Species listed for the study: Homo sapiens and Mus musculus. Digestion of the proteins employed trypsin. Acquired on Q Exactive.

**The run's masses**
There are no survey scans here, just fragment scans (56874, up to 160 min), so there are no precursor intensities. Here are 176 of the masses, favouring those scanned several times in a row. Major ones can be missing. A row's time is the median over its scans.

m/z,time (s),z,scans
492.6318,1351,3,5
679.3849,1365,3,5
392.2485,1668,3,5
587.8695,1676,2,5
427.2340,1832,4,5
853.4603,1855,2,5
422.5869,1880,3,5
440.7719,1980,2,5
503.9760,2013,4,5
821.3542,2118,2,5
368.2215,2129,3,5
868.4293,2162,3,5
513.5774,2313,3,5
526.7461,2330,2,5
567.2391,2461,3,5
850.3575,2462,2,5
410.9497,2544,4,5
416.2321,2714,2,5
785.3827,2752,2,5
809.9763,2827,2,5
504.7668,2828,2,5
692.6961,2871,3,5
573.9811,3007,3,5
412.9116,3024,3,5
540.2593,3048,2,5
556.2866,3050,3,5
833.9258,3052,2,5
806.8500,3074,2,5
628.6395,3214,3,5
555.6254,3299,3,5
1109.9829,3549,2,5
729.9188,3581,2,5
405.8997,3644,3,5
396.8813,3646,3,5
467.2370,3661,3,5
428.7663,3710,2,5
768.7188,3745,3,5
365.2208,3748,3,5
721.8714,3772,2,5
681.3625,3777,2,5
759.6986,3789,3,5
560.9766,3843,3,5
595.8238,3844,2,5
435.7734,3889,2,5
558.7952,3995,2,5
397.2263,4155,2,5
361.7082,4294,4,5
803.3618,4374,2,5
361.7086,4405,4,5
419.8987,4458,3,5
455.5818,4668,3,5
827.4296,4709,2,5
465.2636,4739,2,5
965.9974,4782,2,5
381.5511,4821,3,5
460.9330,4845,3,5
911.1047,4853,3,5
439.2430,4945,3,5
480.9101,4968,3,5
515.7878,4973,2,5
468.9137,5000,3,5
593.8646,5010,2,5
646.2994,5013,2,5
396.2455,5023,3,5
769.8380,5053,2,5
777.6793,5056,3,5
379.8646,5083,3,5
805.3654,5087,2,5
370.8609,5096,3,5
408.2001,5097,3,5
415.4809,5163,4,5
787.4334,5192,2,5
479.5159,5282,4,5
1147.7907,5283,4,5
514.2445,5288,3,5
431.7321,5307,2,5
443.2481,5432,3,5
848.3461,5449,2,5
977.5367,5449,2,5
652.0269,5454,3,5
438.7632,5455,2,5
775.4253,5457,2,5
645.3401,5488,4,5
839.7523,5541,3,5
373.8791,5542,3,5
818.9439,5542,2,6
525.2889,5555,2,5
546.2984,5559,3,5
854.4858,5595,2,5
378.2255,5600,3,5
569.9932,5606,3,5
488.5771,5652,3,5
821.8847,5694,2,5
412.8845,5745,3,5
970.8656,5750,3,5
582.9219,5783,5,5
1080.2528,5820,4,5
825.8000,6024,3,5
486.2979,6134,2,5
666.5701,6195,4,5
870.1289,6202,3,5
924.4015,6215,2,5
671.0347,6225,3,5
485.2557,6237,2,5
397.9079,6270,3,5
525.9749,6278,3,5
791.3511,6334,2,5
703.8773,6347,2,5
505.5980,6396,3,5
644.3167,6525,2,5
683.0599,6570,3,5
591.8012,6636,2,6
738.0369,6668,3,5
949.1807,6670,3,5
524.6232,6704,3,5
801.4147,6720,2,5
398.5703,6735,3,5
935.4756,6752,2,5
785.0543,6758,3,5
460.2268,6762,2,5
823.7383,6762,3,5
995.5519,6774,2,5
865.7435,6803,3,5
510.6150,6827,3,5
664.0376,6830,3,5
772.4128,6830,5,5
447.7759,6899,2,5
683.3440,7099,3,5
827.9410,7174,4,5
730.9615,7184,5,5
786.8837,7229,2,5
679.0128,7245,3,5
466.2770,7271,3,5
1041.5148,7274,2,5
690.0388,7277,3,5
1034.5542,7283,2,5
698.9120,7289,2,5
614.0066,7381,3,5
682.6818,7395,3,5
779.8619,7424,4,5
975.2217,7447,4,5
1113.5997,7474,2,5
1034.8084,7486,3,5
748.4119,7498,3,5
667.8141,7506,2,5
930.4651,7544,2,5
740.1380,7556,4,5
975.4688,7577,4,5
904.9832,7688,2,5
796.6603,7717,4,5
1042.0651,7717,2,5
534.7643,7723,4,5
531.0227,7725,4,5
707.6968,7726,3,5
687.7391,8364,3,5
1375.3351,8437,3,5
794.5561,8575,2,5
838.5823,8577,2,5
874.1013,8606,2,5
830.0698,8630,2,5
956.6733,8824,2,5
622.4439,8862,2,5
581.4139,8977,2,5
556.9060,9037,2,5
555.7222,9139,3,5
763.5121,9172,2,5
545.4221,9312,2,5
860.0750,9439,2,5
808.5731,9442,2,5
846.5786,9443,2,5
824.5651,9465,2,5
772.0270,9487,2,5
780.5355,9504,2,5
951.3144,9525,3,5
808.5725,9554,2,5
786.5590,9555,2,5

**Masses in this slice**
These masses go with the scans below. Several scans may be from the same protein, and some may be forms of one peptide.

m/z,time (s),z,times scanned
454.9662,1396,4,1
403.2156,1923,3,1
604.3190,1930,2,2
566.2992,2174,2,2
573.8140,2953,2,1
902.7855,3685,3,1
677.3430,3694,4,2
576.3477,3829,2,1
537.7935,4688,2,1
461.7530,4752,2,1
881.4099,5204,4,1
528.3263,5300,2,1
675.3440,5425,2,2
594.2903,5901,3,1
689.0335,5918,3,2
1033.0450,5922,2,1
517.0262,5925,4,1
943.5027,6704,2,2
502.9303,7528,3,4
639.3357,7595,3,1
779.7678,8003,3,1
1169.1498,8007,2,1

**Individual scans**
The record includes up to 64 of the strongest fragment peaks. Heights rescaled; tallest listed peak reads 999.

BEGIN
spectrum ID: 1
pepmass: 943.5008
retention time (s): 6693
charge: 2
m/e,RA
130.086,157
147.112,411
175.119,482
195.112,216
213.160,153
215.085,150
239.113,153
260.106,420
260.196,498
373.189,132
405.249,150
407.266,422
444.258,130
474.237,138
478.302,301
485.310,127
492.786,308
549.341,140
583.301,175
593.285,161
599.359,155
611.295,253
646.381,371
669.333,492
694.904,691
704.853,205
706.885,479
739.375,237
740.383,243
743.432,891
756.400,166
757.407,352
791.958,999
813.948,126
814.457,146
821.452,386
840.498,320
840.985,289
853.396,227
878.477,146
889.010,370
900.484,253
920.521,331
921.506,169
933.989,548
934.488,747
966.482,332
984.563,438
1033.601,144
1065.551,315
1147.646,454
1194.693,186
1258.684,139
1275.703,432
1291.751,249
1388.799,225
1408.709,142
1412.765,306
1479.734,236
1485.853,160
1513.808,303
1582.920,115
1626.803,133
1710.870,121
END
Peak labels:
147.11: y1 +K
260.20: y2 +L
407.27: y3 +F
478.30: y4 +A
549.34: y5 +A
821.45: y8 +SNA
920.52: y9 +V
1033.60: y10 +I
1147.65: y11 +N
1275.70: y12 +Q
1412.77: y13 +H
706.89: y13 2+
1513.81: y14 +T
757.41: y14 2+
813.95: y15 2+ +I
260.11: b3 +GAM
373.19: b4 +I
474.24: b5 +T
611.30: b6 +H
853.40: b8 +QN
966.48: b9 +I
1065.55: b10 +V
669.33: b13 2+ +SNA
1408.71: b14 +A
704.85: b14 2+
1479.73: b15 +A
1626.80: b16 +F
130.09: y1-NH3
1258.68: y12-NH3
593.29: b6-H2O
583.30: a6
934.49: parent-H2O 2+
213.16: int IV
239.11: int TH
814.46: y15 2+ M+1
Peptide call: GAMITHQNIVSNAAAFLK
Confidence: 99%
Protein: Long-chain-fatty-acid--CoA ligase 5 (ACSL5, Q9ULC5)
Probably mixed in: VNQSENSVPPPPPPPPPLPPPPPNPIR [z=3] - y1 175.12, y9 984.56, y11 1194.69, y12 1291.75, y13 1388.80, y14 1485.85

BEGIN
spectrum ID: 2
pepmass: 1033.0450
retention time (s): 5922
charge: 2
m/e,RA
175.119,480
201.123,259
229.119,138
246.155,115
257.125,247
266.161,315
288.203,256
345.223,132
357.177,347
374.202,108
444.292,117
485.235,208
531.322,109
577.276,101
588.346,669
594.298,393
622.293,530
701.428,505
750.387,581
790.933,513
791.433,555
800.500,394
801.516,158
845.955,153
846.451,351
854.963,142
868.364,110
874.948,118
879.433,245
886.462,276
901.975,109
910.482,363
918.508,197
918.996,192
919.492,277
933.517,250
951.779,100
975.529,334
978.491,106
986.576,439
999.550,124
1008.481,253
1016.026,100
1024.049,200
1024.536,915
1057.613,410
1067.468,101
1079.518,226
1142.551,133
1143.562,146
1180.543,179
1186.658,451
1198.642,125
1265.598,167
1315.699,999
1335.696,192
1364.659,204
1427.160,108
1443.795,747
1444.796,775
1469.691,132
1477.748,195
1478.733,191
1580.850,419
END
Peak labels:
175.12: y1 +R
246.16: y2 +A
345.22: y3 +V
444.29: y4 +V
531.32: y5 +S
588.35: y6 +G
701.43: y7 +I
800.50: y8 +V
986.58: y9 +W
1057.61: y10 +A
1186.66: y11 +E
1315.70: y12 +E
1443.80: y13 +K
1580.85: y14 +H
790.93: y14 2+
854.96: y15 2+ +Q
919.00: y16 2+ +Q
975.53: y17 2+ +I
229.12: b2 +DI
357.18: b3 +Q
485.24: b4 +Q
622.29: b5 +H
750.39: b6 +K
879.43: b7 +E
1008.48: b8 +E
1079.52: b9 +A
1265.60: b10 +W
1364.66: b11 +V
1477.75: b12 +I
910.48: b16 2+
845.96: y15-H2O 2+
846.45: y15-NH3 2+
201.12: a2
594.30: a5
1024.05: parent-H2O 2+
1024.54: parent-NH3 2+
257.13: int QQ
266.16: int HK
791.43: y14 2+ M+1
919.49: y16 2+ M+1
1444.80: y13 M+1
Peptide call: DIQQHKEEAWVIGSVVAR
Confidence: 99%
Protein: Trifunctional purine biosynthetic protein adenosine-3 (GART, P22102)
Probably mixed in: MEGGGAEVHAQLPSLEGDLR [z=2] - y2 288.20, b9 868.36, y8 886.46, y9 999.55, b12 1180.54, y11 1198.64, y12 1335.70

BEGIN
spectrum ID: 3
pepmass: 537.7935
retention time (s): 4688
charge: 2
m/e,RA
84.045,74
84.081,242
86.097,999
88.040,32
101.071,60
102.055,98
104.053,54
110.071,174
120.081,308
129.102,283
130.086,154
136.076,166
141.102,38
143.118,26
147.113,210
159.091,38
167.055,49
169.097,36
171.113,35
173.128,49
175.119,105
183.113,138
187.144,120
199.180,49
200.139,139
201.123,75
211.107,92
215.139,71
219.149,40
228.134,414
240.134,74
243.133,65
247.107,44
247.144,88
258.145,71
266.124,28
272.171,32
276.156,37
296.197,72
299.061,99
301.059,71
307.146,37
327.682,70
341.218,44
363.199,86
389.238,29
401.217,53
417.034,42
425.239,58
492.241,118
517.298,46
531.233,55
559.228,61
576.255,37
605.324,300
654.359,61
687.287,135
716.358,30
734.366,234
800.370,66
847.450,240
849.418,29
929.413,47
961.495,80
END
Peak labels:
175.12: y1 +R
363.20: y3 +ST
492.24: y4 +E
605.32: y5 +L
734.37: y6 +E
847.45: y7 +L
961.50: y8 +N
228.13: b2 +LN
341.22: b3 +L
716.36: y6-H2O
211.11: b2-NH3
200.14: a2
215.14: int LE-CO
243.13: int LE
84.05: imm(E-H2O)
86.10: imm(L/I)
102.06: imm(E)
Peptide call: LNLELESTR
Confidence: 99%
Protein: Rho GTPase-activating protein 29 (ARHGAP29, Q52LW3)

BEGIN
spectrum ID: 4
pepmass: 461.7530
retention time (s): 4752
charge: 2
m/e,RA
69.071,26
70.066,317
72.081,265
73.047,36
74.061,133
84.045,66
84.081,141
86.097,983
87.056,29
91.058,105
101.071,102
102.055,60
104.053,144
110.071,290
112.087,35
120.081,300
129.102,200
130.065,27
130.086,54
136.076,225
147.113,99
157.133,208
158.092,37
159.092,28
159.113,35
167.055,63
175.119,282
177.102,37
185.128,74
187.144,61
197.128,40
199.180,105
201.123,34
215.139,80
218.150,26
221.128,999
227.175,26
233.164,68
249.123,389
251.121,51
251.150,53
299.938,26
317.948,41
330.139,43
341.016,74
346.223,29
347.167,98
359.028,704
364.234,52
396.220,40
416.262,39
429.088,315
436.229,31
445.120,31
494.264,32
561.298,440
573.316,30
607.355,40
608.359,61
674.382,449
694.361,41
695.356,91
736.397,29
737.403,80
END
Peak labels:
175.12: y1 +R
347.17: y3 +GD
561.30: y5 +TI
674.38: y6 +I
249.12: b2 +TF
158.09: y1-NH3
330.14: y3-NH3
74.06: a1
221.13: a2
187.14: int IT-CO
197.13: int IT-H2O
215.14: int IT
86.10: imm(L/I)
112.09: imm(R-NH3)
120.08: imm(F)
Peptide call: TFITIGDR
Confidence: 98%
Protein: Dual specificity mitogen-activated protein kinase kinase 3 (MAP2K3, P46734)

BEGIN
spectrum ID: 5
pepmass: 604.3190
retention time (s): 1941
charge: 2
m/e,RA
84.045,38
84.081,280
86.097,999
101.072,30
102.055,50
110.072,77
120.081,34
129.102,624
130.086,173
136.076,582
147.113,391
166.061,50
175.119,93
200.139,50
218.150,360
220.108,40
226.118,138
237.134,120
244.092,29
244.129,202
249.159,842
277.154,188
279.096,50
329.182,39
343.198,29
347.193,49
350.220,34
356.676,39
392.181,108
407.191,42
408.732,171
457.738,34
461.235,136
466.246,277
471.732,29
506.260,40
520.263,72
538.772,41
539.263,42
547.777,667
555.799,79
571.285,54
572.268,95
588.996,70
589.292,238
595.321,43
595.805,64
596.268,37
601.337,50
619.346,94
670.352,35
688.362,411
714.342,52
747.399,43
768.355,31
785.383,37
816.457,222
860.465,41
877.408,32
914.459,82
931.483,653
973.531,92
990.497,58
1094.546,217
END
Peak labels:
147.11: y1 +K
218.15: y2 +A
347.19: y3 +E
461.24: y4 +N
589.29: y5 +Q
688.36: y6 +V
816.46: y7 +K
408.73: y7 2+
931.48: y8 +D
466.25: y8 2+
1094.55: y9 +Y
547.78: y9 2+
277.15: b2 +IY
392.18: b3 +D
619.35: b5 +KV
747.40: b6 +Q
990.50: b8 +NE
129.10: y1-H2O
130.09: y1-NH3
200.14: y2-H2O
329.18: y3-H2O
571.29: y5-H2O
572.27: y5-NH3
670.35: y6-H2O
914.46: y8-NH3
538.77: y9-H2O 2+
539.26: y9-NH3 2+
601.34: b5-H2O
249.16: a2
595.81: parent-NH3 2+
244.09: int NE
244.13: int DK
279.10: int YD
343.20: int DKV
407.19: int YDK
506.26: int YDKV
84.05: imm(E-H2O)
84.08: imm(K-NH3)
86.10: imm(L/I)
101.07: imm(Q)
102.06: imm(E)
136.08: imm(Y)
Peptide call: IYDKVQNEAK
Confidence: 99%
Protein: Long-chain-fatty-acid--CoA ligase 5 (ACSL5, Q9ULC5)

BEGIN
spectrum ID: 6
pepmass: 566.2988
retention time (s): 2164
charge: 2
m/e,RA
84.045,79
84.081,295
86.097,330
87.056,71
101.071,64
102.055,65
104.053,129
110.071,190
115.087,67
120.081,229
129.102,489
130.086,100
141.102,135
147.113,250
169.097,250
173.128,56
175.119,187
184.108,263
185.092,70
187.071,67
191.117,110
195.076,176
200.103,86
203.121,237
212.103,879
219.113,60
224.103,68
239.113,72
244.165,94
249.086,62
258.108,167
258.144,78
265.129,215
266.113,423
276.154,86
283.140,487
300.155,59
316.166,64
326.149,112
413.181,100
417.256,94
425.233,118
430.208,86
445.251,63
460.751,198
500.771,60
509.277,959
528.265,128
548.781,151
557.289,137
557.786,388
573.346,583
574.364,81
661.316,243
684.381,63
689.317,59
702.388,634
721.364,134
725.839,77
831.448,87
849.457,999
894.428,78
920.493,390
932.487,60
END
Peak labels:
147.11: y1 +K
417.26: y3 +NR
573.35: y5 +GV
702.39: y6 +E
849.46: y7 +F
425.23: y7 2+
920.49: y8 +A
460.75: y8 2+
509.28: y9 2+ +P
212.10: b2 +NP
283.14: b3 +A
430.21: b4 +F
129.10: y1-H2O
130.09: y1-NH3
684.38: y6-H2O
831.45: y7-H2O
195.08: b2-NH3
265.13: b3-H2O
266.11: b3-NH3
413.18: b4-NH3
87.06: a1
184.11: a2
557.29: parent-H2O 2+
557.79: parent-NH3 2+
141.10: int PA-CO
169.10: int PA
187.07: int EG
191.12: int AF-CO
219.11: int AF
316.17: int PAF
84.05: imm(E-H2O)
84.08: imm(K-NH3)
102.06: imm(E)
120.08: imm(F)
Peptide call: NPAFEGVNRK
Confidence: 99%
Protein: Rho GTPase-activating protein 29 (ARHGAP29, Q52LW3)

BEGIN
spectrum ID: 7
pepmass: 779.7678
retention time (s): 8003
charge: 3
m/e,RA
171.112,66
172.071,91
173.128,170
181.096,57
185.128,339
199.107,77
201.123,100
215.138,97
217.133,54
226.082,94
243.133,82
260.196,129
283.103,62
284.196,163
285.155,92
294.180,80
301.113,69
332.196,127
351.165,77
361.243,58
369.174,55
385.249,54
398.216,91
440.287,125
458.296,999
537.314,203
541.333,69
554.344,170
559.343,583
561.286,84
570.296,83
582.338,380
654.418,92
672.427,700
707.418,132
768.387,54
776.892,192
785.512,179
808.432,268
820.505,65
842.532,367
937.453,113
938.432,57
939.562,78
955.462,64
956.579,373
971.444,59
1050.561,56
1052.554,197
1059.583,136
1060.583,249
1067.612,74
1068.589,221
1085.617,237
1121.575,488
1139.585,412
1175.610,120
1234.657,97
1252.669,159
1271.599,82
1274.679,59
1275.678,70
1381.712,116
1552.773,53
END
Peak labels:
260.20: y2 +LK
361.24: y3 +T
458.30: y4 +P
559.34: y5 +T
672.43: y6 +L
785.51: y7 +L
842.53: y8 +G
956.58: y9 +N
1085.62: y10 +E
185.13: b2 +AI
332.20: b3 +F
582.34: b5 +LH
808.43: b7 +PE
1052.55: b9 +PF
1139.59: b10 +S
570.30: b10 2+
1252.67: b11 +I
1381.71: b12 +E
1552.77: b14 +NG
776.89: b14 2+
440.29: y4-H2O
541.33: y5-H2O
654.42: y6-H2O
1067.61: y10-H2O
1068.59: y10-NH3
1121.58: b10-H2O
561.29: b10-H2O 2+
1234.66: b11-H2O
554.34: a5
171.11: int GL
172.07: int NG
173.13: int SI-CO
181.10: int TP-H2O
199.11: int TP
201.12: int SI
215.14: int LT
243.13: int IE
283.10: int ENG-H2O
284.20: int GLL
285.16: int NGL
301.11: int ENG
398.22: int FLH
Peptide call: AIFLHPEPFSIENGLLTPTLK
Confidence: 99%
Protein: Long-chain-fatty-acid--CoA ligase 5 (ACSL5, Q9ULC5)

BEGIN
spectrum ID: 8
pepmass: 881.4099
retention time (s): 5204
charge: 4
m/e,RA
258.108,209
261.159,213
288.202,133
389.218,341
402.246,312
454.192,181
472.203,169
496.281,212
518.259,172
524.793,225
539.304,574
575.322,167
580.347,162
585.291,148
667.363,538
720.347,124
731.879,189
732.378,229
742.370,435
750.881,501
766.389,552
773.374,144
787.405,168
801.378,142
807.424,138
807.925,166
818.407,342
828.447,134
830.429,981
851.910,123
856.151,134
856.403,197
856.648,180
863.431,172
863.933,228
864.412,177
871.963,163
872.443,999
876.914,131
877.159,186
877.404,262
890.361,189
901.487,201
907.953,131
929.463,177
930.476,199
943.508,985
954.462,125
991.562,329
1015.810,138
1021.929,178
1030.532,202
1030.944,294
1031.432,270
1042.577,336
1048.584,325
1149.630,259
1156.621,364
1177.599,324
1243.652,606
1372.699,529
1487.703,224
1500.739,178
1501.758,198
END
Peak labels:
580.35: y5
991.56: y9
496.28: y9 2+
1048.58: y10 +G
524.79: y10 2+
1149.63: y11 +T
575.32: y11 2+
731.88: y14 2+ +PSE
872.44: y17 2+ +PPS
954.46: y27 3+
856.15: y33 4+
890.36: b17 2+
1030.94: b20 2+ +PPS
766.39: y15-H2O 2+
863.43: y17-H2O 2+
863.93: y17-NH3 2+
1487.70: y28-H2O 2+
1021.93: b20-H2O 2+
876.91: parent-H2O 4+
877.16: parent-NH3 4+
472.20: int PSETG
732.38: y14 2+ M+1
856.40: y33 4+ M+1
856.65: y33 4+ M+2
877.40: parent-NH3 4+ M+1
Peptide call: TPSSGTMSSADDLDEREPPSPSETGPNSLGTFKK
Confidence: 60%
Protein: Rho GTPase-activating protein 29 (ARHGAP29, Q52LW3), if the peptide is right

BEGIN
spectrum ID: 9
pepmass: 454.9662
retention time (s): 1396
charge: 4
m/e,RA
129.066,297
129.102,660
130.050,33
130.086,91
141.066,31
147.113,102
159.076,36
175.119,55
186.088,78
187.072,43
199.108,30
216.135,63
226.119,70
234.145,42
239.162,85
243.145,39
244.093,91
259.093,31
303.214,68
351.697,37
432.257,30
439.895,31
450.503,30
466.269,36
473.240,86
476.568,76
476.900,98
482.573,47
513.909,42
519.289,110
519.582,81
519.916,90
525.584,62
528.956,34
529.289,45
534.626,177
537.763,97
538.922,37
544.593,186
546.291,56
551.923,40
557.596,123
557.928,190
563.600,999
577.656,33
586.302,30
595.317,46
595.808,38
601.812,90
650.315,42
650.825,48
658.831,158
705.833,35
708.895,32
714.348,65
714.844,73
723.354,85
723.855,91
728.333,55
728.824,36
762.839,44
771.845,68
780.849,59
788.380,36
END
Peak labels:
147.11: y1 +K
234.15: y2 +S
546.29: y6
351.70: y7 2+ +R
473.24: y9 2+ +NE
537.76: y10 2+ +E
601.81: y11 2+ +K
658.83: y12 2+ +N
723.35: y13 2+ +E
482.57: y13 3+
525.58: y14 3+ +E
544.59: y15 3+ +G
563.60: y16 3+ +G
129.07: b2 +GA
186.09: b3 +G
728.33: b14 2+
129.10: y1-H2O
130.09: y1-NH3
216.14: y2-H2O
650.32: y12-NH3 2+
714.35: y13-H2O 2+
714.84: y13-NH3 2+
141.07: int SA-H2O
159.08: int SA
187.07: int GE
243.15: int NK
244.09: int EN
259.09: int EE
723.86: y13 2+ M+1
Peptide call: GAGGEENKENERPSAGSK
Confidence: 99%
Protein: Signal recognition particle subunit SRP68 (SRP68, Q9UHB9)

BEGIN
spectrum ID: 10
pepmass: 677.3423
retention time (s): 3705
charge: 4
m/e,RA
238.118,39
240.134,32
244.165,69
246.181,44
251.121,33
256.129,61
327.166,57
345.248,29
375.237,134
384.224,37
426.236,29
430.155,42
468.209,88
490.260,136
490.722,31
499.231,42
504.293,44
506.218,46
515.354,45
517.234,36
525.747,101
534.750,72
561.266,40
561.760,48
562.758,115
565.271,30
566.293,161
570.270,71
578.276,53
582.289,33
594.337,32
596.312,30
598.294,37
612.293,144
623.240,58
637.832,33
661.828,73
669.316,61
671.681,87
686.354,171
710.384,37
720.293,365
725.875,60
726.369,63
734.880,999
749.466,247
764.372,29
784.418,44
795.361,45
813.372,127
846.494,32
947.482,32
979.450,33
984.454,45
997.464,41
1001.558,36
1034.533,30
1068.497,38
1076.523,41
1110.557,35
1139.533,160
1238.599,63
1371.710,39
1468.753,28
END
Peak labels:
246.18: y2 +VK
345.25: y3 +V
515.35: y5 +GL
749.47: y7 +PH
375.24: y7 2+
1001.56: y9 +HD
637.83: y12 2+ +GTD
1371.71: y13 +P
686.35: y13 2+
1468.75: y14 +P
734.88: y14 2+
490.26: y14 3+
784.42: y15 2+ +V
947.48: y19 2+
430.16: b4
813.37: b8
997.46: b10 +PS
499.23: b10 2+
1068.50: b11 +A
534.75: b11 2+
1139.53: b12 +A
570.27: b12 2+
1238.60: b13 +V
979.45: b20 2+
846.49: y8-H2O
725.88: y14-H2O 2+
726.37: y14-NH3 2+
795.36: b8-H2O
490.72: b10-NH3 2+
525.75: b11-H2O 2+
561.27: b12-H2O 2+
561.76: b12-NH3 2+
238.12: int PAS-H2O
256.13: int PAS
327.17: int PSAA
384.22: int KPAS
426.24: int EKPA
468.21: int PPGTD
504.29: int PHGLV
623.24: int PGTDHD
Peptide call: GNEEKPASPSAAVPPGTDHDPHGLVVK
Confidence: 99%
Protein: Rho GTPase-activating protein 29 (ARHGAP29, Q52LW3)

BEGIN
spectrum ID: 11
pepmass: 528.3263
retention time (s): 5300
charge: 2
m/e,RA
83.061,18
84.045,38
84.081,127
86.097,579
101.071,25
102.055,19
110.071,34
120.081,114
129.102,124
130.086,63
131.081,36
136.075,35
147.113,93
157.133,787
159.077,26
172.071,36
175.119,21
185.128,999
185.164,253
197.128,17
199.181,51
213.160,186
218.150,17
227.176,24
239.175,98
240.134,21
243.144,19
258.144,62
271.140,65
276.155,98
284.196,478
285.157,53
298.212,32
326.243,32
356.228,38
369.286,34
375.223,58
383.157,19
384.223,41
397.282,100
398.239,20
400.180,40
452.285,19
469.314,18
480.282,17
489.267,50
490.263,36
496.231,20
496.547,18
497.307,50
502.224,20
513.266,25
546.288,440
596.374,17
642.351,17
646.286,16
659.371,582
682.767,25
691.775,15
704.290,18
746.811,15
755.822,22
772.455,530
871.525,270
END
Peak labels:
147.11: y1 +K
276.16: y2 +E
375.22: y3 +V
489.27: y4 +N
546.29: y5 +G
659.37: y6 +I
772.46: y7 +L
871.53: y8 +V
185.13: b2 +AL
284.20: b3 +V
397.28: b4 +L
129.10: y1-H2O
130.09: y1-NH3
258.14: y2-H2O
642.35: y6-NH3
157.13: a2
369.29: a4
172.07: int GN
185.16: int LV-CO
199.18: int LI-CO
213.16: int LV
227.18: int LI
271.14: int GNV
285.16: int IGN
326.24: int LVL
384.22: int IGNV
398.24: int LIGN
400.18: int GNVE
84.05: imm(E-H2O)
84.08: imm(K-NH3)
86.10: imm(L/I)
102.06: imm(E)
Peptide call: ALVLIGNVEK
Confidence: 99%
Protein: Long-chain-fatty-acid--CoA ligase 5 (ACSL5, Q9ULC5)

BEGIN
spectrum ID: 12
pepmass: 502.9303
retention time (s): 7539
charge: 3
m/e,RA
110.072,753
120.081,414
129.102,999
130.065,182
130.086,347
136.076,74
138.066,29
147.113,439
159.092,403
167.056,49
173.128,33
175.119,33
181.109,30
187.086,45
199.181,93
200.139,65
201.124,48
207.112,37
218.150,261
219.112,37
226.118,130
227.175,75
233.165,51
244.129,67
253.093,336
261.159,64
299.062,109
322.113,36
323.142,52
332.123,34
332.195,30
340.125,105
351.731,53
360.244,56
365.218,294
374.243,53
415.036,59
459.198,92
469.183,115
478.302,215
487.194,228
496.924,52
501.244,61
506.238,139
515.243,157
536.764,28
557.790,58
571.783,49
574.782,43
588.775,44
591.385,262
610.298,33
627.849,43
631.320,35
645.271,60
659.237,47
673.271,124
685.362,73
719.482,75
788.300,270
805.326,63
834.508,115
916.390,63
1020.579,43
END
Peak labels:
147.11: y1 +K
218.15: y2 +A
365.22: y3 +F
478.30: y4 +I
591.39: y5 +L
719.48: y6 +K
360.24: y6 2+
834.51: y7 +D
1020.58: y8 +W
627.85: y10 2+ +SF
685.36: y11 2+ +D
253.09: b2 +HD
340.13: b3 +S
487.19: b4 +F
673.27: b5 +W
788.30: b6 +D
916.39: b7 +K
515.24: b8 2+ +L
571.78: b9 2+ +I
129.10: y1-H2O
130.09: y1-NH3
200.14: y2-H2O
201.12: y2-NH3
351.73: y6-NH3 2+
322.11: b3-H2O
469.18: b4-H2O
506.24: b8-H2O 2+
459.20: a4
496.92: parent-H2O 3+
199.18: int LI-CO
219.11: int FA
227.18: int LI
233.17: int IF-CO
244.13: int DK
261.16: int IF
332.20: int IFA
374.24: int LIF
110.07: imm(H)
120.08: imm(F)
159.09: imm(W)
Peptide call: HDSFWDKLIFAK
Confidence: 99%
Protein: Long-chain-fatty-acid--CoA ligase 5 (ACSL5, Q9ULC5)

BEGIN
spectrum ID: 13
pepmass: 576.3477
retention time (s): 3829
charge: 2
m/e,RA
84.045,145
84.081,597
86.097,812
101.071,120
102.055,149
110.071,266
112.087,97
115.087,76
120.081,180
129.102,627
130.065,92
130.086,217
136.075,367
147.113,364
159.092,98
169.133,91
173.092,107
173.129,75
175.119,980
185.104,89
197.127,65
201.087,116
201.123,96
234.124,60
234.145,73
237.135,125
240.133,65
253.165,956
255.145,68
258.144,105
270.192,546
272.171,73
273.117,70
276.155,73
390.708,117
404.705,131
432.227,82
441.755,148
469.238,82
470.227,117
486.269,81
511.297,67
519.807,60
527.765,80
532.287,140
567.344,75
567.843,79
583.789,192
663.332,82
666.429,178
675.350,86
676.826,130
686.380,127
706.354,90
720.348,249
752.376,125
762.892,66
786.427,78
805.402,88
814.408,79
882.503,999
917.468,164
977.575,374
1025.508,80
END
Peak labels:
175.12: y1 +R
486.27: y4 +PVD
686.38: y6 +SL
882.50: y8 +PV
441.76: y8 2+
519.81: y9 2+ +R
270.19: b2 +IR
666.43: b6
977.58: b9 +PVD
273.12: y2-NH3
469.24: y4-NH3
511.30: y9-NH3 2+
253.17: b2-NH3
567.34: parent-H2O 2+
169.13: int PV-CO
173.13: int SL-CO
197.13: int PV
201.12: int SL
86.10: imm(L/I)
112.09: imm(R-NH3)
567.84: parent-H2O 2+ M+1
Peptide call: IRPVSLPVDR
Confidence: 99%
Protein: Rho GTPase-activating protein 29 (ARHGAP29, Q52LW3)

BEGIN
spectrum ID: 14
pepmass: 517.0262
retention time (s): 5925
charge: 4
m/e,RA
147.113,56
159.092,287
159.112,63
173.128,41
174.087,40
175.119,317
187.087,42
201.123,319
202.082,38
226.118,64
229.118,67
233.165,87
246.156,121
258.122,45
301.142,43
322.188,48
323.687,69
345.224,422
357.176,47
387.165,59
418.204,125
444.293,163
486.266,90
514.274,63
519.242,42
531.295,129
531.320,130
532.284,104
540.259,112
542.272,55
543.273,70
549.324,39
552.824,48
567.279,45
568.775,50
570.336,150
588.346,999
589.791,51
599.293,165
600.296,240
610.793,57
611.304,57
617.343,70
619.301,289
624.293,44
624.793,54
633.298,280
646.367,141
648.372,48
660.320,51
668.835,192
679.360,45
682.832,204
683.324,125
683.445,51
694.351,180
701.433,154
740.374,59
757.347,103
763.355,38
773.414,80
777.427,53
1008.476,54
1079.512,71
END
The same neutral mass as scan 2, at another charge and at about the same time. The peaks in common include that scan's b9, y1, y2, y3, y4, y5, y6 and y7.
Peak labels:
175.12: y1 +R
246.16: y2 +A
345.22: y3 +V
444.29: y4 +V
531.32: y5 +S
588.35: y6 +G
701.43: y7 +I
229.12: b2 +DI
357.18: b3 +Q
1008.48: b8
1079.51: b9 +A
540.26: b9 2+
633.30: b10 2+ +W
682.83: b11 2+ +V
570.34: y6-H2O
624.29: b10-H2O 2+
201.12: a2
258.12: int AW
387.17: int EAW
159.09: imm(W)
624.79: b10-H2O 2+ M+1
Peptide call: DIQQHKEEAWVIGSVVAR
Confidence: 99%
Protein: Trifunctional purine biosynthetic protein adenosine-3 (GART, P22102)

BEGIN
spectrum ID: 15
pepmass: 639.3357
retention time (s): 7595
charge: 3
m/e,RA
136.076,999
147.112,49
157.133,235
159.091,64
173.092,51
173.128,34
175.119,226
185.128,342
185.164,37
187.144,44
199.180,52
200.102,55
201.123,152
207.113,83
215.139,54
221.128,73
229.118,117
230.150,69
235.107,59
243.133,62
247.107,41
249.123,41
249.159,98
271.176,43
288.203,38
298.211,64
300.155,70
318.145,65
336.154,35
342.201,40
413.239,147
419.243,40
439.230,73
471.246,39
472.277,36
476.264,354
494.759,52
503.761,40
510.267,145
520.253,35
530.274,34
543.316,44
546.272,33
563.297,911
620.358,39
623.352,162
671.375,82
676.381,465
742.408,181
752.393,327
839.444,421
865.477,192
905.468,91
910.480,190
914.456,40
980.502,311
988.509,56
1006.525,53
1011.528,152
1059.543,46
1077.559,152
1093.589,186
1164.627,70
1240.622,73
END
Peak labels:
175.12: y1 +R
288.20: y2 +L
419.24: y3 +M
476.26: y4 +G
563.30: y5 +S
676.38: y6 +L
839.44: y7 +Y
910.48: y8 +A
1011.53: y9 +T
230.15: b2 +TK
472.28: b4 +LE
543.32: b5 +A
671.38: b6 +Q
742.41: b7 +A
905.47: b8 +Y
1006.53: b9 +T
503.76: b9 2+
1077.56: b10 +A
1240.62: b11 +Y
271.18: y2-NH3
546.27: y5-NH3
988.51: b9-H2O
494.76: b9-H2O 2+
1059.54: b10-H2O
530.27: b10-H2O 2+
173.09: int TA
173.13: int LS-CO
200.10: int AQ
201.12: int LS
207.11: int AY-CO
215.14: int LE-CO
235.11: int AY
243.13: int LE
318.15: int AYT-H2O
336.15: int AYT
136.08: imm(Y)
Peptide call: TKLEAQAYTAYLSGMLR
Confidence: 99%
Protein: Signal recognition particle subunit SRP68 (SRP68, Q9UHB9)

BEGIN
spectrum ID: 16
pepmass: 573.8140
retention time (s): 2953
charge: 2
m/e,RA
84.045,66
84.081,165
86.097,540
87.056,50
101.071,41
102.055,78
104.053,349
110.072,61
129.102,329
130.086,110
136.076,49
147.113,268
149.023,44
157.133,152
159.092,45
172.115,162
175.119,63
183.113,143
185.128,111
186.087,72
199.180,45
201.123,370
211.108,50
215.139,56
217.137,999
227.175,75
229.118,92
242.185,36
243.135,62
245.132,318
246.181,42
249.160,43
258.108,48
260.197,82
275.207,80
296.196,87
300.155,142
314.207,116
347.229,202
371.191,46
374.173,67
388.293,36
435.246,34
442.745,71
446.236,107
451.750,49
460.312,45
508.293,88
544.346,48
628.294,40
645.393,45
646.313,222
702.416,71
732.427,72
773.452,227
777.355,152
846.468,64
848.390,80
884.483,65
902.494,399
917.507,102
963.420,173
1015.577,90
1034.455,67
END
Peak labels:
147.11: y1 +K
275.21: y2 +K
388.29: y3 +L
702.42: y6 +ENA
773.45: y7 +A
902.49: y8 +E
451.75: y8 2+
1015.58: y9 +L
508.29: y9 2+
245.13: b2 +ML
374.17: b3 +E
129.10: y1-H2O
130.09: y1-NH3
884.48: y8-H2O
442.75: y8-H2O 2+
217.14: a2
186.09: int NA
215.14: int LE-CO
242.19: int LK
243.14: int LE
84.05: imm(E-H2O)
84.08: imm(K-NH3)
86.10: imm(L/I)
87.06: imm(N)
102.06: imm(E)
104.05: imm(M)
Peptide call: MLEAENALKK
Confidence: 99%
Protein: Rho GTPase-activating protein 29 (ARHGAP29, Q52LW3)
Probably mixed in: LADAMAESPSR [z=2] - y1 175.12, b2 185.13, b3 300.16, b4 371.19, y4 446.24, y6 646.31, y7 777.36, y8 848.39, y9 963.42, y10 1034.46

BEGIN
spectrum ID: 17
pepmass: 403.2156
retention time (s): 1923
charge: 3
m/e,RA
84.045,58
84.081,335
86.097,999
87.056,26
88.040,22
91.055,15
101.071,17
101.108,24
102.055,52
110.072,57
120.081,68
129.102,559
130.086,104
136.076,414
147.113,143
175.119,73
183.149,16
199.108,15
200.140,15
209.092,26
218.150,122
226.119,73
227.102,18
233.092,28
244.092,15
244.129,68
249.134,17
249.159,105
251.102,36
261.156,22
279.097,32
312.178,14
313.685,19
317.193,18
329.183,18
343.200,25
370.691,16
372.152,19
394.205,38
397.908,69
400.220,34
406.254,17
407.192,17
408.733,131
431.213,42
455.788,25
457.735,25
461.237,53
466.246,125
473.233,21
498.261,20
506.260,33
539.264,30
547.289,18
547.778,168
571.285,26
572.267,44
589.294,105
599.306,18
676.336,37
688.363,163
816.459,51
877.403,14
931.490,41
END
Same neutral mass as scan 5, at another charge and at about the same time. Recurring here: scan 5's y4, y5, y6, y7, y7 2+, y8, y8 2+ and y9 2+.
Peak labels:
147.11: y1 +K
218.15: y2 +A
461.24: y4 +NE
589.29: y5 +Q
688.36: y6 +V
816.46: y7 +K
408.73: y7 2+
931.49: y8 +D
466.25: y8 2+
547.78: y9 2+ +Y
129.10: y1-H2O
130.09: y1-NH3
200.14: y2-H2O
329.18: y3-H2O
571.29: y5-H2O
572.27: y5-NH3
400.22: y7-NH3 2+
457.74: y8-NH3 2+
539.26: y9-NH3 2+
249.16: a2
244.09: int NE
244.13: int DK
251.10: int YD-CO
279.10: int YD
343.20: int DKV
372.15: int QNE
407.19: int YDK
506.26: int YDKV
84.05: imm(E-H2O)
84.08: imm(K-NH3)
86.10: imm(L/I)
87.06: imm(N)
88.04: imm(D)
101.07: imm(Q)
101.11: imm(K)
102.06: imm(E)
136.08: imm(Y)
Peptide call: IYDKVQNEAK
Confidence: 99%
Protein: Long-chain-fatty-acid--CoA ligase 5 (ACSL5, Q9ULC5)

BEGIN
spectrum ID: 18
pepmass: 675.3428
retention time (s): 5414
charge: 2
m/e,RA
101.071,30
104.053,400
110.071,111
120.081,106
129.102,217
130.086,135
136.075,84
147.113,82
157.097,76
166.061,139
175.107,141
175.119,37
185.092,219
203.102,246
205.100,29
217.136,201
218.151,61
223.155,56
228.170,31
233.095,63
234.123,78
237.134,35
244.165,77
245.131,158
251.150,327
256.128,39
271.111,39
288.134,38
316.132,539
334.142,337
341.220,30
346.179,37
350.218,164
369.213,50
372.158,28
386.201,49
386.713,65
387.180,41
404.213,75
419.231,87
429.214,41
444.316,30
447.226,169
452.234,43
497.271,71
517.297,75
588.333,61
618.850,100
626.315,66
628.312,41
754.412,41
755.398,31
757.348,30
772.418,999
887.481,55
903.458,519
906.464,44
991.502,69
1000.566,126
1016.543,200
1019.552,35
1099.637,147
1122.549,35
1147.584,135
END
Peak labels:
147.11: y1 +K
404.21: y3 +QE
517.30: y4 +L
588.33: y5 +A
772.42: y7 +PS
386.71: y7 2+
903.46: y8 +M
452.23: y8 2+
1016.54: y9 +I
1147.58: y10 +M
203.10: b2 +TT
334.14: b3 +M
447.23: b4 +I
129.10: y1-H2O
130.09: y1-NH3
386.20: y3-H2O
754.41: y7-H2O
755.40: y7-NH3
185.09: b2-H2O
316.13: b3-H2O
429.21: b4-H2O
175.11: a2
419.23: a4
205.10: int TM-CO
217.14: int MI-CO
233.10: int TM
245.13: int MI
256.13: int PSA
346.18: int TMI
369.21: int PSAL
497.27: int PSALQ
626.32: int PSALQE
101.07: imm(Q)
104.05: imm(M)
Peptide call: TTMIMPSALQEK
Confidence: 99%
Protein: Rho GTPase-activating protein 29 (ARHGAP29, Q52LW3)

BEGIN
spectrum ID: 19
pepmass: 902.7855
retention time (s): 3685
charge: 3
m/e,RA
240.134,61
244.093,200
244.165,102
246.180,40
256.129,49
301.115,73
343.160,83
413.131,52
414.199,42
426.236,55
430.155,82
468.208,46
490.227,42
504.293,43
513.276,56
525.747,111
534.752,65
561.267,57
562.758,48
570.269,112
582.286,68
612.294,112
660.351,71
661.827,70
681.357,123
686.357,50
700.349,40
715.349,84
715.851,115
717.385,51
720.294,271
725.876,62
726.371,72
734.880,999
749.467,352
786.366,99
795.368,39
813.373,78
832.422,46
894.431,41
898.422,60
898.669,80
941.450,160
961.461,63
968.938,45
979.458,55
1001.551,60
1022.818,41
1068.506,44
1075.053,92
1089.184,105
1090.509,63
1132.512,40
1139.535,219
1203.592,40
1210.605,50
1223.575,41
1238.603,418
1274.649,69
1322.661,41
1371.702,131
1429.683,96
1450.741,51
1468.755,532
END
The same neutral mass as scan 10, in a different charge state and at about the same time. Recurring here: scan 10's b20 2+, y2, y7, y9, y13, y13 2+, y14 and y14 2+.
Peak labels:
246.18: y2 +VK
749.47: y7
1001.55: y9 +HD
1274.65: y12 +GTD
1371.70: y13 +P
686.36: y13 2+
1468.76: y14 +P
734.88: y14 2+
1075.05: y22 2+
301.12: b3 +GNE
430.16: b4 +E
813.37: b8
1068.51: b11 +PSA
534.75: b11 2+
1139.54: b12 +A
570.27: b12 2+
1238.60: b13 +V
979.46: b20 2+
1450.74: y14-H2O
725.88: y14-H2O 2+
726.37: y14-NH3 2+
413.13: b4-NH3
795.37: b8-H2O
490.23: b10-H2O 2+
525.75: b11-H2O 2+
561.27: b12-H2O 2+
1210.61: a13
244.09: int NE
256.13: int PAS
343.16: int ASPS
426.24: int EKPA
468.21: int PPGTD
504.29: int PHGLV
Peptide call: GNEEKPASPSAAVPPGTDHDPHGLVVK
Confidence: 90%
Protein: Rho GTPase-activating protein 29 (ARHGAP29, Q52LW3)

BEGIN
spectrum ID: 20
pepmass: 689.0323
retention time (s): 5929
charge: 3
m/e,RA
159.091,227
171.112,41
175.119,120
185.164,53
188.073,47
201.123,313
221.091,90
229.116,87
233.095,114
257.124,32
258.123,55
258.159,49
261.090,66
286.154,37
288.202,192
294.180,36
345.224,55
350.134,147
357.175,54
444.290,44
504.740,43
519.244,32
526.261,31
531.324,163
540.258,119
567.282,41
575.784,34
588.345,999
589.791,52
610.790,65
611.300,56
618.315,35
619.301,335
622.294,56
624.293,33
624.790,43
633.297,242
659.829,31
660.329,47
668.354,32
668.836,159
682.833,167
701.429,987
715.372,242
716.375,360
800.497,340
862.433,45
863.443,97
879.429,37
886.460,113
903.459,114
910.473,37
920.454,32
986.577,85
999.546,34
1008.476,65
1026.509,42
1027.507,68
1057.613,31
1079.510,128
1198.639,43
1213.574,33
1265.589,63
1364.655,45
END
Same neutral mass as scan 2, at another charge and at about the same time. Recurring here: scan 2's y3, y4, y5, y6, y7, y8, y9 and y10.
Peak labels:
175.12: y1 +R
345.22: y3 +VA
444.29: y4 +V
531.32: y5 +S
588.35: y6 +G
701.43: y7 +I
800.50: y8 +V
986.58: y9 +W
1057.61: y10 +A
229.12: b2 +DI
357.18: b3 +Q
622.29: b5 +QH
879.43: b7 +KE
1008.48: b8 +E
504.74: b8 2+
1079.51: b9 +A
540.26: b9 2+
1265.59: b10 +W
633.30: b10 2+
1364.66: b11 +V
682.83: b11 2+
910.47: b16 2+
624.29: b10-H2O 2+
624.79: b10-NH3 2+
201.12: a2
171.11: int IG
257.12: int QQ
258.12: int AW
258.16: int WV-CO
286.15: int WV
159.09: imm(W)
Peptide call: DIQQHKEEAWVIGSVVAR
Confidence: 99%
Protein: Trifunctional purine biosynthetic protein adenosine-3 (GART, P22102)

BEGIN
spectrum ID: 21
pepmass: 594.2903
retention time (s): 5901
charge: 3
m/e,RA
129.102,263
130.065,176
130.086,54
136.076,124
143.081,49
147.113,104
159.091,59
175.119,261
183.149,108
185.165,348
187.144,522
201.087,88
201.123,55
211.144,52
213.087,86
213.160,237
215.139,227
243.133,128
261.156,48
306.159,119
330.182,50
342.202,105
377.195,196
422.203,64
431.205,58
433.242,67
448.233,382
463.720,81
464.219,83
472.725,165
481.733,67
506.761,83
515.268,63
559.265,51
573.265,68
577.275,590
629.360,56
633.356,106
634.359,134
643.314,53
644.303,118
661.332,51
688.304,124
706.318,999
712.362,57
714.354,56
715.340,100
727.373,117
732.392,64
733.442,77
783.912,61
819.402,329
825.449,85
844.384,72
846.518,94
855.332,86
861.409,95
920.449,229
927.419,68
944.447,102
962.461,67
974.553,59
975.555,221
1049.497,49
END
Peak labels:
175.12: y1 +R
306.16: y2 +M
377.20: y3 +A
448.23: y4 +A
577.28: y5 +E
706.32: y6 +E
819.40: y7 +L
920.45: y8 +T
1049.50: y9 +E
661.33: b6
861.41: b8 +AE
431.21: b8 2+
962.46: b9 +T
481.73: b9 2+
559.27: y5-H2O
688.30: y6-H2O
573.27: b5-NH3
643.31: b6-H2O
644.30: b6-NH3
714.35: b7-H2O
715.34: b7-NH3
844.38: b8-NH3
422.20: b8-H2O 2+
944.45: b9-H2O
472.73: b9-H2O 2+
143.08: int AA
187.14: int TL-CO
201.09: int EA
215.14: int TL
243.13: int LE
Peptide call: QGKFEAAETLEEAAMR
Confidence: 99%
Protein: Kinesin light chain 1 (KLC1, Q07866)

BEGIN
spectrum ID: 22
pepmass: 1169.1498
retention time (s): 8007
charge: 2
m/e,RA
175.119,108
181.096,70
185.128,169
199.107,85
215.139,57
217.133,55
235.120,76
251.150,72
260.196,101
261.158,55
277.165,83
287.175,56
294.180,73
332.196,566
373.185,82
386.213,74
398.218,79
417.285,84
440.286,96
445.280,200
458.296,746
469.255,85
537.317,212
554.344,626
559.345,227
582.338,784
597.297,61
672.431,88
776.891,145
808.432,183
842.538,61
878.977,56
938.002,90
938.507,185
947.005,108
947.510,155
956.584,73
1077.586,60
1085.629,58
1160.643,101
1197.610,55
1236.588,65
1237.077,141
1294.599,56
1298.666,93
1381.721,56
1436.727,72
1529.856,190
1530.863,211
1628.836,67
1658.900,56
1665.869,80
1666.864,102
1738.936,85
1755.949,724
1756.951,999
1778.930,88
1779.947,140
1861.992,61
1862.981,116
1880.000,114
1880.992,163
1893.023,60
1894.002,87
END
The same neutral mass as scan 7, at another charge and at about the same time. The peaks in common include that scan's b14 2+, y2, y4, y5, y6, y8, y9 and y10.
Peak labels:
260.20: y2 +LK
458.30: y4 +PT
559.35: y5 +T
672.43: y6 +L
842.54: y8 +GL
956.58: y9 +N
1085.63: y10 +E
1529.86: y14
1658.90: y15 +E
1755.95: y16 +P
1893.02: y17 +H
947.01: y17 2+
185.13: b2 +AI
332.20: b3 +F
445.28: b4 +L
582.34: b5 +H
808.43: b7 +PE
1381.72: b12
776.89: b14 2+ +NG
1665.87: b15 +L
1778.93: b16 +L
1880.00: b17 +T
440.29: y4-H2O
1738.94: y16-NH3
938.00: y17-H2O 2+
938.51: y17-NH3 2+
1861.99: b17-H2O
1862.98: b17-NH3
417.29: a4
554.34: a5
1160.64: parent-NH3 2+
181.10: int TP-H2O
199.11: int TP
215.14: int LT
235.12: int HP
251.15: int LH
261.16: int IF
398.22: int FLH
947.51: y17 2+ M+1
1530.86: y14 M+1
1666.86: b15 M+1
1756.95: y16 M+1
1779.95: b16 M+1
1880.99: b17 M+1
Peptide call: AIFLHPEPFSIENGLLTPTLK
Confidence: 99%
Protein: Long-chain-fatty-acid--CoA ligase 5 (ACSL5, Q9ULC5)

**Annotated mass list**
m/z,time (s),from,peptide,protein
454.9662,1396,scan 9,GAGGEENKENERPSAGSK,SRP68
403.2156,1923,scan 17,IYDKVQNEAK,ACSL5
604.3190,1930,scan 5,IYDKVQNEAK,ACSL5
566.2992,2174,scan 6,NPAFEGVNRK,ARHGAP29
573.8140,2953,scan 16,MLEAENALKK,ARHGAP29
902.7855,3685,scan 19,GNEEKPASPSAAVPPGTDHDPHGLVVK,ARHGAP29
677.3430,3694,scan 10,GNEEKPASPSAAVPPGTDHDPHGLVVK,ARHGAP29
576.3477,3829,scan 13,IRPVSLPVDR,ARHGAP29
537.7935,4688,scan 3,LNLELESTR,ARHGAP29
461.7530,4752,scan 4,TFITIGDR,MAP2K3
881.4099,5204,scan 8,TPSSGTMSSADDLDEREPPSPSETGPNSLGTFKK (uncertain),"ARHGAP29, if the peptide is right"
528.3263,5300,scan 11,ALVLIGNVEK,ACSL5
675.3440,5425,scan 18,TTMIMPSALQEK,ARHGAP29
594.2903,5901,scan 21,QGKFEAAETLEEAAMR,KLC1
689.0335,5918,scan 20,DIQQHKEEAWVIGSVVAR,GART
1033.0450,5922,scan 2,DIQQHKEEAWVIGSVVAR,GART
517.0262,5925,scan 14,DIQQHKEEAWVIGSVVAR,GART
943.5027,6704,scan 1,GAMITHQNIVSNAAAFLK,ACSL5
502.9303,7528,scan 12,HDSFWDKLIFAK,ACSL5
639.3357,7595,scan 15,TKLEAQAYTAYLSGMLR,SRP68
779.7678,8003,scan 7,AIFLHPEPFSIENGLLTPTLK,ACSL5
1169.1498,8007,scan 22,AIFLHPEPFSIENGLLTPTLK,ACSL5

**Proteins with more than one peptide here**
- Scans 1, 5, 7, 11, 12, 17 and 22: 5 peptides of Long-chain-fatty-acid--CoA ligase 5 (ACSL5, Q9ULC5). These scans cover residues 191-200, 270-287, 358-367, 393-404 and 640-660 of its 683 residues.
- Scans 3, 6, 10, 13, 16, 18 and 19: 6 peptides of Rho GTPase-activating protein 29 (ARHGAP29, Q52LW3). These scans cover residues 230-238, 318-327, 1015-1024, 1050-1059, 1094-1105 and 1178-1204 of its 1261 residues. Scan 8 may belong here too.
- Scans 9 and 15: 2 peptides of Signal recognition particle subunit SRP68 (SRP68, Q9UHB9). These scans cover residues 32-49 and 182-198 of its 627 residues.